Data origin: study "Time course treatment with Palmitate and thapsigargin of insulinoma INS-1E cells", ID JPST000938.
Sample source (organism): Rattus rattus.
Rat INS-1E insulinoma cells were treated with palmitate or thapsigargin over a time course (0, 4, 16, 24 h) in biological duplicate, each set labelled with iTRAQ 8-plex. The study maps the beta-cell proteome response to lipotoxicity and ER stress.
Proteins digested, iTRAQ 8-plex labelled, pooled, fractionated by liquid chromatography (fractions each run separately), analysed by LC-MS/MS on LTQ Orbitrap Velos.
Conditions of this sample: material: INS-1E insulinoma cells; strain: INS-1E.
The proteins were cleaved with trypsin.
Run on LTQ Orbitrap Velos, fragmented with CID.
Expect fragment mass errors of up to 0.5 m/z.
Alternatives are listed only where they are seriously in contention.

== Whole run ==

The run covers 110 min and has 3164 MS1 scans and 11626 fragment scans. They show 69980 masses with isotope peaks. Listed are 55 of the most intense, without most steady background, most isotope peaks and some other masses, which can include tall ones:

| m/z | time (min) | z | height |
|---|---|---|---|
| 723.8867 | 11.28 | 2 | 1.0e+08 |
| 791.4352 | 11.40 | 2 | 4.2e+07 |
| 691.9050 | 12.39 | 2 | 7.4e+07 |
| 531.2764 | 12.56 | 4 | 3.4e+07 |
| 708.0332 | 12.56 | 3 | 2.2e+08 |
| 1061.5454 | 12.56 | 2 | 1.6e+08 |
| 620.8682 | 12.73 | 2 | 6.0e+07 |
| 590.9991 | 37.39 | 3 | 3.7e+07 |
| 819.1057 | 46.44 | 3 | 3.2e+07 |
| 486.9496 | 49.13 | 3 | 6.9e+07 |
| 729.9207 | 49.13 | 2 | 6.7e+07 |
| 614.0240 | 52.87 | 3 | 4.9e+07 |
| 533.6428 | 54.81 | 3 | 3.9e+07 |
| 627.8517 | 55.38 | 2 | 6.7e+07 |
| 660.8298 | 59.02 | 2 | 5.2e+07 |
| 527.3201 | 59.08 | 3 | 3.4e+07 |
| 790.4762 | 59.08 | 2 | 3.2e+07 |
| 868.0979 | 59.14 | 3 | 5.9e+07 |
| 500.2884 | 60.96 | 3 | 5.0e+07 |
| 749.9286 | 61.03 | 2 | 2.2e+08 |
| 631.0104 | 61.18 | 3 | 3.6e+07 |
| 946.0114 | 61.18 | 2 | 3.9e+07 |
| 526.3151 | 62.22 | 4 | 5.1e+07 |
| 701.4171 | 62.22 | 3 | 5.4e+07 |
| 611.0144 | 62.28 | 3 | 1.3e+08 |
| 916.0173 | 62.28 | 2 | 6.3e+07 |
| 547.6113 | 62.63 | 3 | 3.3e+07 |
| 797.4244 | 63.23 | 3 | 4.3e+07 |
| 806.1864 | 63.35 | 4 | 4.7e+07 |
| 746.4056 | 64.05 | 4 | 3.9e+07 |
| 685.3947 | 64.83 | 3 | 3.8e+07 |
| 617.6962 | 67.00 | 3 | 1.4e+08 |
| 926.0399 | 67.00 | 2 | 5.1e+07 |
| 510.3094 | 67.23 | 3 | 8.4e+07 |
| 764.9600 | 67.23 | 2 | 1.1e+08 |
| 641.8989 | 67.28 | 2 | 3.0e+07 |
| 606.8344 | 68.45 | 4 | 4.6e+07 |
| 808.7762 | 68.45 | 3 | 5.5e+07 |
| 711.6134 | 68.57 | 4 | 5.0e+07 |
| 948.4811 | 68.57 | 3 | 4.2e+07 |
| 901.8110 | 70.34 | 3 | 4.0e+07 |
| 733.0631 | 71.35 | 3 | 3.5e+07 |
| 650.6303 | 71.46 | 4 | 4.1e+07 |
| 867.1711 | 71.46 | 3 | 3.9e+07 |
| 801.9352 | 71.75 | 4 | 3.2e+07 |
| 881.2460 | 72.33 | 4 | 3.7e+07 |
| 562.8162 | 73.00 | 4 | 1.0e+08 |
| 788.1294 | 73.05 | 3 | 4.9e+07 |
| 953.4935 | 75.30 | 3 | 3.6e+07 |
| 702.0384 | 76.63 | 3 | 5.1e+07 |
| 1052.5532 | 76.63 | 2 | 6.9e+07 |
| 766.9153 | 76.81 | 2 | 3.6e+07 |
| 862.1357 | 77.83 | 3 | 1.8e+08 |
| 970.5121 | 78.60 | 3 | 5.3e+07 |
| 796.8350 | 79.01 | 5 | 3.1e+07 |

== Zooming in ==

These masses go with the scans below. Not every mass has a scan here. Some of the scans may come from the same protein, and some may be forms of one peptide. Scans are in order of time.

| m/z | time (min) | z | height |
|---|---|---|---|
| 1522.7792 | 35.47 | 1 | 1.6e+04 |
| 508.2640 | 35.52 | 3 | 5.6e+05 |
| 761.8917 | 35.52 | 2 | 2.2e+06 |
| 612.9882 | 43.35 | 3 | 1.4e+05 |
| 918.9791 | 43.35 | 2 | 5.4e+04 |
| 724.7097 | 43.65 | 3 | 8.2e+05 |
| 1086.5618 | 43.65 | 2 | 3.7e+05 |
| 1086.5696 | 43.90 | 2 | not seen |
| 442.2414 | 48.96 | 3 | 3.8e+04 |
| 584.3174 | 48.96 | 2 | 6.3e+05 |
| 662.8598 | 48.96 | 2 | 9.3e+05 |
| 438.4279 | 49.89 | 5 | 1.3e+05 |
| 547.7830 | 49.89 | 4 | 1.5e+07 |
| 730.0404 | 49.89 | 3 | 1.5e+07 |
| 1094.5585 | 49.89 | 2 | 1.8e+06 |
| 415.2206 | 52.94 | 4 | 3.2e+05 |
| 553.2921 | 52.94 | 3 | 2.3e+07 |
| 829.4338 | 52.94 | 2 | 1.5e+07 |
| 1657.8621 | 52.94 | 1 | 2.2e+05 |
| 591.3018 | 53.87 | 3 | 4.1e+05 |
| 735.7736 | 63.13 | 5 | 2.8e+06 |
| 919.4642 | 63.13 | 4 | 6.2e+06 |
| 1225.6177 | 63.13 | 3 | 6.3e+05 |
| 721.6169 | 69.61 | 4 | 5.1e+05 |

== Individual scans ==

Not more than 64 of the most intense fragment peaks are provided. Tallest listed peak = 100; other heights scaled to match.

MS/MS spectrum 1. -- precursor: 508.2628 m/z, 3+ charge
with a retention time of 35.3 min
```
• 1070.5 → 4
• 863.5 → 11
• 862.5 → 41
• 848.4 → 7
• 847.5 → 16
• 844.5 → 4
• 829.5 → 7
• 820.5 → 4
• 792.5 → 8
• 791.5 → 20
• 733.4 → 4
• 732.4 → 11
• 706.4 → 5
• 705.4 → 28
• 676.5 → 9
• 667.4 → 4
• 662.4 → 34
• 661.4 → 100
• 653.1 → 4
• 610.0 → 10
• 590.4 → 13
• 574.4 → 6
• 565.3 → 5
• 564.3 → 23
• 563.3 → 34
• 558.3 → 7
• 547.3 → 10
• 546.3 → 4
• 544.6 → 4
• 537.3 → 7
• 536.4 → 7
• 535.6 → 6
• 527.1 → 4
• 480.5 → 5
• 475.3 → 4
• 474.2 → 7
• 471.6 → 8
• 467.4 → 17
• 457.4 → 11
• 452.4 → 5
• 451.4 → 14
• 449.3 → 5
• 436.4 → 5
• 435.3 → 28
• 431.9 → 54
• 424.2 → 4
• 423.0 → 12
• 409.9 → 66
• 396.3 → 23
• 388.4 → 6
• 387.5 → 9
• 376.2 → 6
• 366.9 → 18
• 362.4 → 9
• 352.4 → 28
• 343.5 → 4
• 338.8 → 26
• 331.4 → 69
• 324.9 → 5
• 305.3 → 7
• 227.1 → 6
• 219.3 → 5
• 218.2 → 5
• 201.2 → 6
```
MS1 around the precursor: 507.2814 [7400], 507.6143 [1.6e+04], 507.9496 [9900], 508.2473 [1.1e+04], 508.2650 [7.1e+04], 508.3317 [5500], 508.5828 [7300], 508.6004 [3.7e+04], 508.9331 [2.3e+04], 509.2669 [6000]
Peak assignments: y3^2 218.2 | y5^2 331.4 | b4^2 338.8 | b1 362.4 | y6^2 366.9 | b5-H2O^2 387.5 | b5^2 396.3 | b6-H2O^2 423.0 | b6^2 431.9 | y3 435.3 | y3 iso1 436.4 | b2 449.3 | y4-NH3 547.3 | b3 563.3 | y4 564.3 | y4 iso1 565.3 | y5 661.4 | y5 iso1 662.4 | b4 676.5 | y6 732.4 | y6 iso1 733.4 | b5 791.5 | b5 iso1 792.5 | b6-H2O 844.5 | y7 847.5 | y7 iso1 848.4 | b6 862.5 | b6 iso1 863.5
Suggested sequence: (itraq8)-GSNLDAPEPYR
P(correct): 0.99
Competing matches: none found
Protein: DNA (cytosine-5)-methyltransferase 1 (Dnmt1, Q9Z330, Rattus norvegicus)

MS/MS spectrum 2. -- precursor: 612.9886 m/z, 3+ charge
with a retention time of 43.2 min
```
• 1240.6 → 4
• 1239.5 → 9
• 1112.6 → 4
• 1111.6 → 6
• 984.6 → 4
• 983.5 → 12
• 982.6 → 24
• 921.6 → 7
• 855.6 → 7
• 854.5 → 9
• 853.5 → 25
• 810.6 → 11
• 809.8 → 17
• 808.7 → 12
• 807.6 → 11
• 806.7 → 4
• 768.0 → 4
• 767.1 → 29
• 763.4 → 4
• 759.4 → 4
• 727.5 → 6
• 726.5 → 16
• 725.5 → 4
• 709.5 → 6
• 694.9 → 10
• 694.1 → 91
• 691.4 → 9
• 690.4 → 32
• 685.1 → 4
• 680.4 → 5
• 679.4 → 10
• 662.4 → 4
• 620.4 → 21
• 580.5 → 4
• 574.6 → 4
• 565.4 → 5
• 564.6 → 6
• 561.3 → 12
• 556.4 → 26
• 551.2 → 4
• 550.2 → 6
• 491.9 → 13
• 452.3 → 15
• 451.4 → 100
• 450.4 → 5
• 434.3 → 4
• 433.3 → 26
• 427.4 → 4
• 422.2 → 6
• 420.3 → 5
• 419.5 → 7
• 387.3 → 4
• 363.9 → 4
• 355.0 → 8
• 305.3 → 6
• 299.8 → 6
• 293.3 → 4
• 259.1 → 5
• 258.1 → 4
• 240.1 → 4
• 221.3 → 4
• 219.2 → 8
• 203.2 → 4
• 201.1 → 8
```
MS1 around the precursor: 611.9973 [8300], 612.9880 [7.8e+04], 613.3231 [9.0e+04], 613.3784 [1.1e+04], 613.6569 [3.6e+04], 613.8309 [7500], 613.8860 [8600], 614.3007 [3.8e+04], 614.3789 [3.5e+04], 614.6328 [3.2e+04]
Peak assignments: y2^2 299.8 | y3^2 363.9 | b4^2 427.4 | b1 433.3 | y1 451.4 | y1 iso1 452.3 | b5^2 491.9 | b6^2 556.4 | b2 561.3 | y6^2 574.6 | y2-H2O 580.5 | b7^2 620.4 | a3 662.4 | b3 690.4 | b3 iso1 691.4 | b8^2 694.1 | y3-NH3 709.5 | y3 726.5 | y3 iso1 727.5 | b4 853.5 | b4 iso1 854.5 | b5 982.6 | b5 iso1 983.5 | b6 1111.6 | b6 iso1 1112.6 | b7 1239.5 | b7 iso1 1240.6
Suggested sequence: (itraq8)-QQEYEEQFK(itraq8)
P(correct): 0.99
Competing matches: none found
Protein: NEFA-interacting nuclear protein NIP30 (Psme3ip1, Q6AY90, Rattus norvegicus)

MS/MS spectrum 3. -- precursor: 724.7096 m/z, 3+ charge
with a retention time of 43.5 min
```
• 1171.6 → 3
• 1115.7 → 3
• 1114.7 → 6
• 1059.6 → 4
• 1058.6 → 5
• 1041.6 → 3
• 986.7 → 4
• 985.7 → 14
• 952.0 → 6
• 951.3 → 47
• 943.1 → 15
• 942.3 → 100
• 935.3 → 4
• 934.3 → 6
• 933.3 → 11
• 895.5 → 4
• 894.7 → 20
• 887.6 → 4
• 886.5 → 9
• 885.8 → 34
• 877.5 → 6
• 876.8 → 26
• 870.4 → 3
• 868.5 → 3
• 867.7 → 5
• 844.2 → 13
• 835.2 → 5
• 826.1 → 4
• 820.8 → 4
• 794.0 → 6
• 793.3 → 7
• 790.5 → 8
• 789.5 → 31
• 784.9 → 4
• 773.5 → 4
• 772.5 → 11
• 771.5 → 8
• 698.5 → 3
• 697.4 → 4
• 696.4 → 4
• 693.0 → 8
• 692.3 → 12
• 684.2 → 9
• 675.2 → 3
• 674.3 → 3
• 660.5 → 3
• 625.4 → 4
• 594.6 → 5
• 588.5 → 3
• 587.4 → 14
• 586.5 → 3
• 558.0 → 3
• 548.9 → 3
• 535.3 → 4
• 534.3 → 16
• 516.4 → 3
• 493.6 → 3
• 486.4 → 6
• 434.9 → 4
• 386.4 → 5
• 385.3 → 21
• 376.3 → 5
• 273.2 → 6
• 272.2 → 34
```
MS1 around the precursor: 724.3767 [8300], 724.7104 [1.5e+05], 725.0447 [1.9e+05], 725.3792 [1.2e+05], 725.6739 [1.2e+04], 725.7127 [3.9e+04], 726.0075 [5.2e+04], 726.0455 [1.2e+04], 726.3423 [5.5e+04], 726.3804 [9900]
Peak assignments: y2 272.2 | b1 376.3 | y3 385.3 | y3 iso1 386.4 | y4 486.4 | b3-H2O 516.4 | b3 534.3 | b3 iso1 535.3 | b9^2 558.0 | y5 587.4 | y5 iso1 588.5 | y11^2 594.6 | y7 772.5 | y7 iso1 773.5 | b6 789.5 | b6 iso1 790.5 | b15^2 844.2 | b16-H2O^2 885.8 | b16^2 894.7 | b17-H2O^2 942.3 | b17^2 951.3 | b8 985.7 | b8 iso1 986.7 | y10-NH3 1041.6 | y10 1058.6 | y10 iso1 1059.6 | b9 1114.7 | b9 iso1 1115.7 | b10 1171.6
Suggested sequence: (itraq8)-AGTPASPVEGNDGQTTLPR
P(correct): 0.99
Competing matches: none found
Protein: Ribosomal RNA processing 1B (Rrp1b, A0ABK0LB97, Rattus norvegicus)

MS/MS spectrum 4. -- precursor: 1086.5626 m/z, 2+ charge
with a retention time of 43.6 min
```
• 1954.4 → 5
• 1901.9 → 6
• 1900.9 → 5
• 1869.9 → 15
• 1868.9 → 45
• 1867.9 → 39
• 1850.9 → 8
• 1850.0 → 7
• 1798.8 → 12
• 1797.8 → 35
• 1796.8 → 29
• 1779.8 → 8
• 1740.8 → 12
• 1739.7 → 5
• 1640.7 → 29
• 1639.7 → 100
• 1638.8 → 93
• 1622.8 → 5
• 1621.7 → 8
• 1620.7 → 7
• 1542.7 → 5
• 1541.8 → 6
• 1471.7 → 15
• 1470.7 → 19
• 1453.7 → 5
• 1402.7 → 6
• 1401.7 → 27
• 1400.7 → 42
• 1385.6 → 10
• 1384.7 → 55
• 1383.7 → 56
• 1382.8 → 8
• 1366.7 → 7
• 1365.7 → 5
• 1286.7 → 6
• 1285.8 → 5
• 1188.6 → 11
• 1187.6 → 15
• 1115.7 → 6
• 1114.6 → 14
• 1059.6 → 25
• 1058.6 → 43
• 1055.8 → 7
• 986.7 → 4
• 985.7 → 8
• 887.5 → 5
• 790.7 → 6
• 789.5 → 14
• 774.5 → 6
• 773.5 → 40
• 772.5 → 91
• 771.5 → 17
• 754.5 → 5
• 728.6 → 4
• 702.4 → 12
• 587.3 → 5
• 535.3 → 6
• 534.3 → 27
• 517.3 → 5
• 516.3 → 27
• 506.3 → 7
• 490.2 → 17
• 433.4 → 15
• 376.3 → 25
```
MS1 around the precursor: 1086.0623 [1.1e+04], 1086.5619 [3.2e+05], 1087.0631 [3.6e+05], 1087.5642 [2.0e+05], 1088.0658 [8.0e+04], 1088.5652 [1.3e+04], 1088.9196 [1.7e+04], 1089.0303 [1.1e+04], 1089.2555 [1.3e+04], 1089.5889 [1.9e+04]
The same neutral mass as scan 3, in a different charge state and at about the same time. The peaks in common include that scan's b1, b3, b6, b8, b9, y5, y7 and y10.
Peak assignments: b1 376.3 | b2 433.4 | a3 506.3 | b3-H2O 516.3 | b3 534.3 | b3 iso1 535.3 | y5 587.3 | b5 702.4 | y7-H2O 754.5 | b6-H2O or y15^2 771.5 | y7 772.5 | y7 iso1 773.5 | b6 789.5 | b6 iso1 790.7 | y8 887.5 | b8 985.7 | b8 iso1 986.7 | y10 1058.6 | y10 iso1 1059.6 | b9 1114.6 | b9 iso1 1115.7 | y11 1187.6 | y11 iso1 1188.6 | b11 1285.8 | y12 1286.7 | y13-H2O 1365.7 | y13-NH3 1366.7 | b12-H2O 1382.8 | y13 1383.7 | y13 iso1 1384.7 | b12 1400.7 | b12 iso1 1401.7 | y14-NH3 1453.7 | y14 1470.7 | y14 iso1 1471.7 | y15 1541.8 | y15 iso1 1542.7 | y16-H2O 1620.7 | y16-NH3 1621.7 | y16-NH3 iso1 1622.8 | y16 1638.8 | y16 iso1 1639.7 | y17 1739.7 | y18-NH3 1779.8 | y18 1796.8 | y18 iso1 1797.8 | b17 1900.9 | b17 iso1 1901.9
Suggested sequence: (itraq8)-AGTPASPVEGNDGQTTLPR
P(correct): 0.99
Competing matches: none found
Protein: Ribosomal RNA processing 1B (Rrp1b, A0ABK0LB97, Rattus norvegicus)

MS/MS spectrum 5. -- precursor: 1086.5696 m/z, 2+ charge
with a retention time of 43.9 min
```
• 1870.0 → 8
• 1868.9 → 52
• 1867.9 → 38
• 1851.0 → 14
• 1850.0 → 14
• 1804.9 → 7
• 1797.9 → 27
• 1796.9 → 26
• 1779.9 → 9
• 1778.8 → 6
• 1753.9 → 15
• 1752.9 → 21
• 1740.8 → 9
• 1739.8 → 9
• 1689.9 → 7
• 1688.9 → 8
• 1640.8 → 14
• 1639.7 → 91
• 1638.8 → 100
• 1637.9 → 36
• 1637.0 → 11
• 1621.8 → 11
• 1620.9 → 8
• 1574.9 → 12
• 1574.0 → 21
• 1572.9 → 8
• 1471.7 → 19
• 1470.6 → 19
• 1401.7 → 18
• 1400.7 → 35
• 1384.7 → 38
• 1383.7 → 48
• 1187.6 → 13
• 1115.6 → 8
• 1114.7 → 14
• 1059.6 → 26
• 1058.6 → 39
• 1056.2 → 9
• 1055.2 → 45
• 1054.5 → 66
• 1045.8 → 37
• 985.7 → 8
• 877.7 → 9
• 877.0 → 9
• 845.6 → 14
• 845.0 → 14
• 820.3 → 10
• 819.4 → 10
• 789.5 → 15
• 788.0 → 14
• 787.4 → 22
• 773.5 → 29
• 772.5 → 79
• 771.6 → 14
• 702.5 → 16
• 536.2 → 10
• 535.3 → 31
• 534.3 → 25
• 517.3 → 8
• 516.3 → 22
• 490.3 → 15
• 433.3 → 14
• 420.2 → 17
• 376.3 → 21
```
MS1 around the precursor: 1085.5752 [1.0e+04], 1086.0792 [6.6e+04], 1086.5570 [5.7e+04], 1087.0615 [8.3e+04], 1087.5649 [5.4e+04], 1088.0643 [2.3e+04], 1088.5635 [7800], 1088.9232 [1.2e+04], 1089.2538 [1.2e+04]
Same precursor as scan 4 and at about the same time. Recurring here: that scan's y7, y10, y11, y13, y14, y16, y17 and y18.
Peak assignments: b1 376.3 | b2 433.3 | b3-H2O 516.3 | b3 534.3 | b5 702.5 | y15^2 or b6-H2O 771.6 | y7 772.5 | y7 iso1 773.5 | b6 789.5 | b8 985.7 | y10 1058.6 | y10 iso1 1059.6 | b9 1114.7 | b9 iso1 1115.6 | y11 1187.6 | y13 1383.7 | y13 iso1 1384.7 | b12 1400.7 | b12 iso1 1401.7 | y14 1470.6 | y14 iso1 1471.7 | y16-H2O 1620.9 | y16-NH3 1621.8 | y16 1638.8 | y16 iso1 1639.7 | y17 1739.8 | y17 iso1 1740.8 | y18-H2O 1778.8 | y18-NH3 1779.9 | y18 1796.9 | y18 iso1 1797.9
Suggested sequence: (itraq8)-AGTPASPVEGNDGQTTLPR
P(correct): 0.90
Competing matches: none found
Protein: Ribosomal RNA processing 1B (Rrp1b, A0ABK0LB97, Rattus norvegicus)

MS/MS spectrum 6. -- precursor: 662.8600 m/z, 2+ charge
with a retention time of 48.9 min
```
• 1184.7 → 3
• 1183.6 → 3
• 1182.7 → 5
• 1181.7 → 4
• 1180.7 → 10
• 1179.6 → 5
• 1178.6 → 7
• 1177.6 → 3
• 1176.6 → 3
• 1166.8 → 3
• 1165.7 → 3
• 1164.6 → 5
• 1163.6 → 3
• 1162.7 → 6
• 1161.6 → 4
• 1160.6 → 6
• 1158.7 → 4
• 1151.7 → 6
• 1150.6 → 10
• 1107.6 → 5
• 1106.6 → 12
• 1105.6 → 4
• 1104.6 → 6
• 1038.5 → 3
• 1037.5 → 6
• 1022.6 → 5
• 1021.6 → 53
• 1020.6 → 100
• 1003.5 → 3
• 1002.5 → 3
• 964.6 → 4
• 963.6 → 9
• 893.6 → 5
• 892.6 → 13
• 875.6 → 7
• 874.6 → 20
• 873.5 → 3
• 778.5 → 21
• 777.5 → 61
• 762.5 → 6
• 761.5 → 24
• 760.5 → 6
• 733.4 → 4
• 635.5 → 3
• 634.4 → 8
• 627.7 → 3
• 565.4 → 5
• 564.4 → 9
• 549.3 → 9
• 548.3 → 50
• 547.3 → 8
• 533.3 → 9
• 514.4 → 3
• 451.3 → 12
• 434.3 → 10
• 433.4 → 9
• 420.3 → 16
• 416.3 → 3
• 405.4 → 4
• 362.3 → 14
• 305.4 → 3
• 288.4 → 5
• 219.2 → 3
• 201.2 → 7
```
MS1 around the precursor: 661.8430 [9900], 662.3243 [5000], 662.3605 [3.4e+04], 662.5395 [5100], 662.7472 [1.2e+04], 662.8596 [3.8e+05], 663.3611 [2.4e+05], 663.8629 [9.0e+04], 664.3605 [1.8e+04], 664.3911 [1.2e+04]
Peak assignments: b1 362.3 | a2 405.4 | b2 433.4 | y3-NH3 434.3 | y3 451.3 | y4-NH3 547.3 | b3 548.3 | b3 iso1 549.3 | y4 564.4 | a4 634.4 | y6-NH3 760.5 | b5 761.5 | b5 iso1 762.5 | y6 777.5 | y6 iso1 778.5 | b6 874.6 | y7 892.6 | y7 iso1 893.6 | y8 963.6 | y8 iso1 964.6 | b8 1150.6 | b8 iso1 1151.7
Suggested sequence: (itraq8)-GADNVIFER
P(correct): 0.99
Competing matches: none found
Protein: Phospholipid-transporting ATPase (Atp8a2, A0A8I5ZQP3, Rattus norvegicus)

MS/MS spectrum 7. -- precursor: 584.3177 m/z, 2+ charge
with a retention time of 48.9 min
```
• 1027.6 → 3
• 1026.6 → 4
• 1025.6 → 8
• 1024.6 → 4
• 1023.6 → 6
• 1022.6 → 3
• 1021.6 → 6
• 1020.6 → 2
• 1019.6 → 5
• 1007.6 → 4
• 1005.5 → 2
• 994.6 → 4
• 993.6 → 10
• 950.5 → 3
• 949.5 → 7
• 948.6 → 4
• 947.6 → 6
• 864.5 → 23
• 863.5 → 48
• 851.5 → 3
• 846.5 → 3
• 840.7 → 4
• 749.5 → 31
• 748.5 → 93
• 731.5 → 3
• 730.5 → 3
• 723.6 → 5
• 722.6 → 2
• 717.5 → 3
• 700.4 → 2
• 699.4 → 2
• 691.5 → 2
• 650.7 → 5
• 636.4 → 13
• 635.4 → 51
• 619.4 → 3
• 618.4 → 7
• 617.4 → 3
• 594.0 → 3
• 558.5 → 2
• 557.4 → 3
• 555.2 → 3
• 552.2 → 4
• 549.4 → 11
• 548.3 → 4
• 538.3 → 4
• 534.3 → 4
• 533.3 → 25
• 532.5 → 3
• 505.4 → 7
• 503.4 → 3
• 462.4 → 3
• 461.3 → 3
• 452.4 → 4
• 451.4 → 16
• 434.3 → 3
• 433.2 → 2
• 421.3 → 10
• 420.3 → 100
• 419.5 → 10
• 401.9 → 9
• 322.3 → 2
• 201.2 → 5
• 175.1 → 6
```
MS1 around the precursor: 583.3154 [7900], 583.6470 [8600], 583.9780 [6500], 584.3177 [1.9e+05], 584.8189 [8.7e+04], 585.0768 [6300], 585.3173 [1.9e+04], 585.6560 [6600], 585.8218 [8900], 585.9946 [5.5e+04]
Peak assignments: y1 175.1 | b1 420.3 | b1 iso1 421.3 | y3-NH3 434.3 | y3 451.4 | y3 iso1 452.4 | a2 505.4 | b2 533.3 | b2 iso1 534.3 | y4 538.3 | y5-H2O 617.4 | y5-NH3 618.4 | y5-NH3 iso1 619.4 | y5 635.4 | y5 iso1 636.4 | b4-H2O 699.4 | b4 717.5 | y6 748.5 | y6 iso1 749.5 | b5-H2O 846.5 | b6 993.6 | b6 iso1 994.6
Suggested sequence: (itraq8)-DIPSFER
P(correct): 0.99
Competing matches: none found
Protein: 26S proteasome non-ATPase regulatory subunit 8 (Psmd8, F1LMQ3, Rattus norvegicus)

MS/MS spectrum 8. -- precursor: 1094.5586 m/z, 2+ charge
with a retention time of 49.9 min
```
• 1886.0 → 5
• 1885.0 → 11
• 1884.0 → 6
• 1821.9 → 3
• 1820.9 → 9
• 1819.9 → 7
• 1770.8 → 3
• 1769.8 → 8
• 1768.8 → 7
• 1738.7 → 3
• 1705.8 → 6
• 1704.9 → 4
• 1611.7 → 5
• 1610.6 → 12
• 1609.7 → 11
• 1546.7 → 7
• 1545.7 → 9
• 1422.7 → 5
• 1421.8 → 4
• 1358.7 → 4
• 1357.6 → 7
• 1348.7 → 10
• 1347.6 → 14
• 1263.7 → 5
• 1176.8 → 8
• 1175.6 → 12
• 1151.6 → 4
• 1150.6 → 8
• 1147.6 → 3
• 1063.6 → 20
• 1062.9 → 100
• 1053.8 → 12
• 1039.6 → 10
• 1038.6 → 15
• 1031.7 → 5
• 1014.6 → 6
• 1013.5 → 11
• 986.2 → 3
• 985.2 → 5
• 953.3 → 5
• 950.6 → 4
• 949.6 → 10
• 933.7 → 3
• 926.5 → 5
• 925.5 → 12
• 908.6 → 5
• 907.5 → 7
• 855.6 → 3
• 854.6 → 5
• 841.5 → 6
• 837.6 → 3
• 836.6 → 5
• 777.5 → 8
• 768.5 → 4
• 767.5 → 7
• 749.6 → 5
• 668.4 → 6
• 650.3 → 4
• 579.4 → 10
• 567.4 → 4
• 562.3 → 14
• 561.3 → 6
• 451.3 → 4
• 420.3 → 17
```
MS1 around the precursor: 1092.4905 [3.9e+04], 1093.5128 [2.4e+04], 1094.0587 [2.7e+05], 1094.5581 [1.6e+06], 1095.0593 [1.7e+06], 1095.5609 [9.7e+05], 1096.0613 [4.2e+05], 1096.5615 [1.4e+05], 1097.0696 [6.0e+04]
Peak assignments: b1 420.3 | y1 451.3 | y2-H2O 561.3 | y2-NH3 562.3 | b2 567.4 | y2 579.4 | b3-H2O 650.3 | b3 668.4 | b4-H2O 749.6 | b4 767.5 | b4 iso1 768.5 | b5-H2O 836.6 | b5-H2O iso1 837.6 | y4 841.5 | b5 854.6 | b5 iso1 855.6 | b6-H2O 907.5 | b6-H2O iso1 908.6 | b6 925.5 | b6 iso1 926.5 | y6 1013.5 | y6 iso1 1014.6 | b7 1038.6 | b7 iso1 1039.6 | a8 1147.6 | y7 1150.6 | y7 iso1 1151.6 | b8 1175.6 | b8 iso1 1176.8 | y8 1263.7 | b10 1347.6 | b10 iso1 1348.7 | y10 1421.8 | b12 1609.7 | b12 iso1 1610.6 | y13 1768.8 | y13 iso1 1769.8
Suggested sequence: (itraq8)-DFTVSALHGDM(ox)DQK(itraq8)
P(correct): 0.99
Competing matches: none found
Protein: Eukaryotic initiation factor 4A-II (Eif4a2, Q5RKI1, Rattus norvegicus)

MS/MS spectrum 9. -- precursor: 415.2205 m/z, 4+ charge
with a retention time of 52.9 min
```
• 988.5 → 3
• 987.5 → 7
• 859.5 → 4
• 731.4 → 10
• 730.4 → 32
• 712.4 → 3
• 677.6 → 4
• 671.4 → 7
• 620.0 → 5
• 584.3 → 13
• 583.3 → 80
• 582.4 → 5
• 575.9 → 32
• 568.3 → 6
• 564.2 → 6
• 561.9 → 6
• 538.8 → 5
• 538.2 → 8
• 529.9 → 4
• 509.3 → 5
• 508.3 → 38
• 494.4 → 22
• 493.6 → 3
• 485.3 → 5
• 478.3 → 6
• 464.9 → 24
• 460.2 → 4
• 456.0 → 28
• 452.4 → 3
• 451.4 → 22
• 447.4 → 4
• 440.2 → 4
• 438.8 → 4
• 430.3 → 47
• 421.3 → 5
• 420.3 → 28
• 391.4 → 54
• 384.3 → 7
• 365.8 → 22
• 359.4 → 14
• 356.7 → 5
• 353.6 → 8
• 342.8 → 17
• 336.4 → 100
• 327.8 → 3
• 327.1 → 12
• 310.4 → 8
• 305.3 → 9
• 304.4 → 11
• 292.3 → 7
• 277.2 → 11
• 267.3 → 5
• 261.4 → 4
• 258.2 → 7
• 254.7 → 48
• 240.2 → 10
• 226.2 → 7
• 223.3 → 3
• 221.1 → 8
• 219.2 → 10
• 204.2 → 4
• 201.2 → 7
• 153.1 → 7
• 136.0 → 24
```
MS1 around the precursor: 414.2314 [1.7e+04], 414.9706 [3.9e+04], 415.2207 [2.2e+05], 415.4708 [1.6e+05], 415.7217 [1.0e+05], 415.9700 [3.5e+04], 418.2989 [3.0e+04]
Peak assignments: immonium Y 136.0 | y1^2 226.2 | y2^2 254.7 | y3^2 336.4 | b3^2 365.8 | b1 420.3 | b4^2 430.3 | y1 451.4 | y1 iso1 452.4 | y5-H2O^2 456.0 | y5^2 464.9 | b5^2 494.4 | y2 508.3 | y2 iso1 509.3 | y6^2 538.2 | b6^2 575.9 | b2 583.3 | b2 iso1 584.3 | y7^2 620.0 | y3 671.4 | b3-H2O 712.4 | b3 730.4 | b3 iso1 731.4 | b4 859.5 | b5 987.5 | b5 iso1 988.5
Suggested sequence: (itraq8)-DYFEQYGK(itraq8)
P(correct): 0.99
Competing matches: none found
Protein: Heterogeneous nuclear ribonucleoprotein A1 (Hnrnpa1, P04256, Rattus norvegicus)

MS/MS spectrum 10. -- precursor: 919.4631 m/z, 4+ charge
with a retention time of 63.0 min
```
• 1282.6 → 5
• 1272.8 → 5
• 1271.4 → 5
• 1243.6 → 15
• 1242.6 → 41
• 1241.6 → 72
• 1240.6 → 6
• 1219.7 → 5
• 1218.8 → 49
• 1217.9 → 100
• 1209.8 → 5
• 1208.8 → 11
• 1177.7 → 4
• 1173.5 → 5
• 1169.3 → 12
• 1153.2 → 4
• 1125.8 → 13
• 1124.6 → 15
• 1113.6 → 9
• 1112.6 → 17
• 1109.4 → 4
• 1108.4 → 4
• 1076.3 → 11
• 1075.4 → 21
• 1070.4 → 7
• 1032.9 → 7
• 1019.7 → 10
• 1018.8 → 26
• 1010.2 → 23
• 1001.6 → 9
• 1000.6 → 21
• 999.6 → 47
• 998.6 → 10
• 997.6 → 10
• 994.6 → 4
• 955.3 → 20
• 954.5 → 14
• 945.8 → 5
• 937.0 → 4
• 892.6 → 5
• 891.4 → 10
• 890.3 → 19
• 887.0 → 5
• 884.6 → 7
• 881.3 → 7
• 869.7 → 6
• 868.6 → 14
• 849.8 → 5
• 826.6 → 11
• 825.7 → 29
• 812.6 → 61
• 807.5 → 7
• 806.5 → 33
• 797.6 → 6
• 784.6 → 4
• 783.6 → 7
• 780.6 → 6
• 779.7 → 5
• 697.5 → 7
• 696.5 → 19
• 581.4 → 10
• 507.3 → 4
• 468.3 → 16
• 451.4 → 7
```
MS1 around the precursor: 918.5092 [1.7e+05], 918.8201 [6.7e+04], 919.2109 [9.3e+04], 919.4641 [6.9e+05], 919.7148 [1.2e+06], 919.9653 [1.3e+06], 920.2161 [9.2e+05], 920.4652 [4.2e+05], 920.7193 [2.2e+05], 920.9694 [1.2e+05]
Peak assignments: y1 451.4 | b1 468.3 | b2 581.4 | b3 696.5 | b3 iso1 697.5 | y3 797.6 | y10^2 825.7 | y4 868.6 | y4 iso1 869.7 | y11^2 890.3 | y5 997.6 | b6 999.6 | b6 iso1 1000.6 | y13^2 1018.8 | y14^2 1075.4 | b7 1112.6 | b7 iso1 1113.6 | y16^2 1169.3 | y17-H2O^2 1208.8 | y17^2 1217.9 | b8 1241.6 | b8 iso1 1242.6 | b19^2 1271.4
Suggested sequence: (itraq8)-YIDSTDLEPSTLQEEPVRYHEAW(diox)QK(itraq8)
P(correct): 0.85
Competing matches: something unlisted 0.15
Protein: CTP synthase (Ctps1, A0ABK0L143, Rattus norvegicus)

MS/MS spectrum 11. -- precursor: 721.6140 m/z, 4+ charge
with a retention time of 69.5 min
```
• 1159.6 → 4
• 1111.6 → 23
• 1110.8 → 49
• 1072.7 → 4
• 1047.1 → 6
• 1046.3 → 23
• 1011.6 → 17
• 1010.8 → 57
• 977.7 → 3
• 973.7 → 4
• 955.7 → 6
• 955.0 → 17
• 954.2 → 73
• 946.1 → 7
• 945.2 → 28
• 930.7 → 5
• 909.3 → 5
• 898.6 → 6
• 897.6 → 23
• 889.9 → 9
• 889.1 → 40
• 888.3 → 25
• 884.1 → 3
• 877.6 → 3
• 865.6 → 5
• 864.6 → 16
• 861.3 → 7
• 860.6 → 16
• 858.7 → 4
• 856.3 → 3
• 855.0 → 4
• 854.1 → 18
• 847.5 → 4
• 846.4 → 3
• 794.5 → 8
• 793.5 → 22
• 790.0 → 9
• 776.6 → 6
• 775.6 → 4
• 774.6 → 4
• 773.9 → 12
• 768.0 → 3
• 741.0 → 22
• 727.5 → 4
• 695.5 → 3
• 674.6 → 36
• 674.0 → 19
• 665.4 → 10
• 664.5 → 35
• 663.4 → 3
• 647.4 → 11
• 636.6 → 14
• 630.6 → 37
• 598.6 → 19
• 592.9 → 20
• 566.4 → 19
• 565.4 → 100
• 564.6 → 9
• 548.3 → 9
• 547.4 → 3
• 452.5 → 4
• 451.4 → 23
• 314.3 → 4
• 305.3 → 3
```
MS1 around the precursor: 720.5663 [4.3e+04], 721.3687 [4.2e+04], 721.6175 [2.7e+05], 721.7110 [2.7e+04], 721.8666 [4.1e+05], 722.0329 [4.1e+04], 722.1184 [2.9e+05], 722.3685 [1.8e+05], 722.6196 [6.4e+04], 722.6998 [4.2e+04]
Peak assignments: y1 451.4 | y1 iso1 452.5 | y2-H2O 547.4 | y2-NH3 548.3 | y2 565.4 | y2 iso1 566.4 | y3-NH3 647.4 | y3 664.5 | y3 iso1 665.4 | y4-NH3 776.6 | b13^2 790.0 | y4 793.5 | y4 iso1 794.5 | y5-NH3 847.5 | b14^2 854.1 | y5 864.6 | y5 iso1 865.6 | y13^2 or b15-H2O^2 888.3 | b15^2 897.6 | b16-H2O^2 945.2 | b16^2 954.2 | y6 977.7 | b17^2 1010.8 | b18^2 1046.3 | b19^2 1110.8
Suggested sequence: (itraq8)-C(cam)SGN(deam)GGGDVHQGFQSLLAEVNK(itraq8)
P(correct): 0.70
Competing matches: (itraq8)-C(cam)SGNGGGDVHQ(deam)GFQSLLAEVNK(itraq8) 0.20; (itraq8)-C(cam)SGNGGGDVHQGFQ(deam)SLLAEVNK(itraq8) 0.05
Protein: Serpin B6 (Serpinb6a, A0ABK0LM84, Rattus norvegicus)

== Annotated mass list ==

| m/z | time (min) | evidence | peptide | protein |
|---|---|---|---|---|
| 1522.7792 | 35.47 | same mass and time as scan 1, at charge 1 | (itraq8)-GSNLDAPEPYR | Dnmt1 |
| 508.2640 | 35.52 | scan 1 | (itraq8)-GSNLDAPEPYR | Dnmt1 |
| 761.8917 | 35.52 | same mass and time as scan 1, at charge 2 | (itraq8)-GSNLDAPEPYR | Dnmt1 |
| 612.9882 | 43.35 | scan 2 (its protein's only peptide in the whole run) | (itraq8)-QQEYEEQFK(itraq8) | Psme3ip1 (rests on one peptide) |
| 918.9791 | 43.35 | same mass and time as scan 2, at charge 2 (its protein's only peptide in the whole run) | (itraq8)-QQEYEEQFK(itraq8) | Psme3ip1 (rests on one peptide) |
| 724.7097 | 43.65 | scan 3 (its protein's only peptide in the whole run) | (itraq8)-AGTPASPVEGNDGQTTLPR | Rrp1b (rests on one peptide) |
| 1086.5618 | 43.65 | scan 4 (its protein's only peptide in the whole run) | (itraq8)-AGTPASPVEGNDGQTTLPR | Rrp1b (rests on one peptide) |
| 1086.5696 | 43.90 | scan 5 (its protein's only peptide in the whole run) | (itraq8)-AGTPASPVEGNDGQTTLPR | Rrp1b (rests on one peptide) |
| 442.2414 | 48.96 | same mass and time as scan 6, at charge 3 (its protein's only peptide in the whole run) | (itraq8)-GADNVIFER | Atp8a2 (rests on one peptide) |
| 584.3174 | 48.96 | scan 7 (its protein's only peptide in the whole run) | (itraq8)-DIPSFER | Psmd8 (rests on one peptide) |
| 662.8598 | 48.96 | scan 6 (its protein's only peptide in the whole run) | (itraq8)-GADNVIFER | Atp8a2 (rests on one peptide) |
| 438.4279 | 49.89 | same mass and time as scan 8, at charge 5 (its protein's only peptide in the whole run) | (itraq8)-DFTVSALHGDM(ox)DQK(itraq8) | Eif4a2 (rests on one peptide) |
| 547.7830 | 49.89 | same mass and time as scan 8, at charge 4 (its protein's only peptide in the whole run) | (itraq8)-DFTVSALHGDM(ox)DQK(itraq8) | Eif4a2 (rests on one peptide) |
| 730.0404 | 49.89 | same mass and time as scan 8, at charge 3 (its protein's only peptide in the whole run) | (itraq8)-DFTVSALHGDM(ox)DQK(itraq8) | Eif4a2 (rests on one peptide) |
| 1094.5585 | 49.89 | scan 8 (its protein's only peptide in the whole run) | (itraq8)-DFTVSALHGDM(ox)DQK(itraq8) | Eif4a2 (rests on one peptide) |
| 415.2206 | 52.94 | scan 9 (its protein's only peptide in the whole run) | (itraq8)-DYFEQYGK(itraq8) | Hnrnpa1 (rests on one peptide) |
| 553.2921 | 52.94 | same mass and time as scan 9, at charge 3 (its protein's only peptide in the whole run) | (itraq8)-DYFEQYGK(itraq8) | Hnrnpa1 (rests on one peptide) |
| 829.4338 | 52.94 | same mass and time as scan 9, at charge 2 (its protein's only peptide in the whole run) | (itraq8)-DYFEQYGK(itraq8) | Hnrnpa1 (rests on one peptide) |
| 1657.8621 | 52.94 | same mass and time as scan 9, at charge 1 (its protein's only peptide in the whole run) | (itraq8)-DYFEQYGK(itraq8) | Hnrnpa1 (rests on one peptide) |
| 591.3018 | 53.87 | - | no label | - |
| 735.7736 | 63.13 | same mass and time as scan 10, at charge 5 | (itraq8)-YIDSTDLEPSTLQEEPVRYHEAW(diox)QK(itraq8) | Ctps1 |
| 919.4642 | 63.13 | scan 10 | (itraq8)-YIDSTDLEPSTLQEEPVRYHEAW(diox)QK(itraq8) | Ctps1 |
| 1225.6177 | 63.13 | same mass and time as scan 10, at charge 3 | (itraq8)-YIDSTDLEPSTLQEEPVRYHEAW(diox)QK(itraq8) | Ctps1 |
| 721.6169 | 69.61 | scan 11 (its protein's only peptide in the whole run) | (itraq8)-C(cam)SGN(deam)GGGDVHQGFQSLLAEVNK(itraq8) (site uncertain) | Serpinb6a (rests on one peptide) |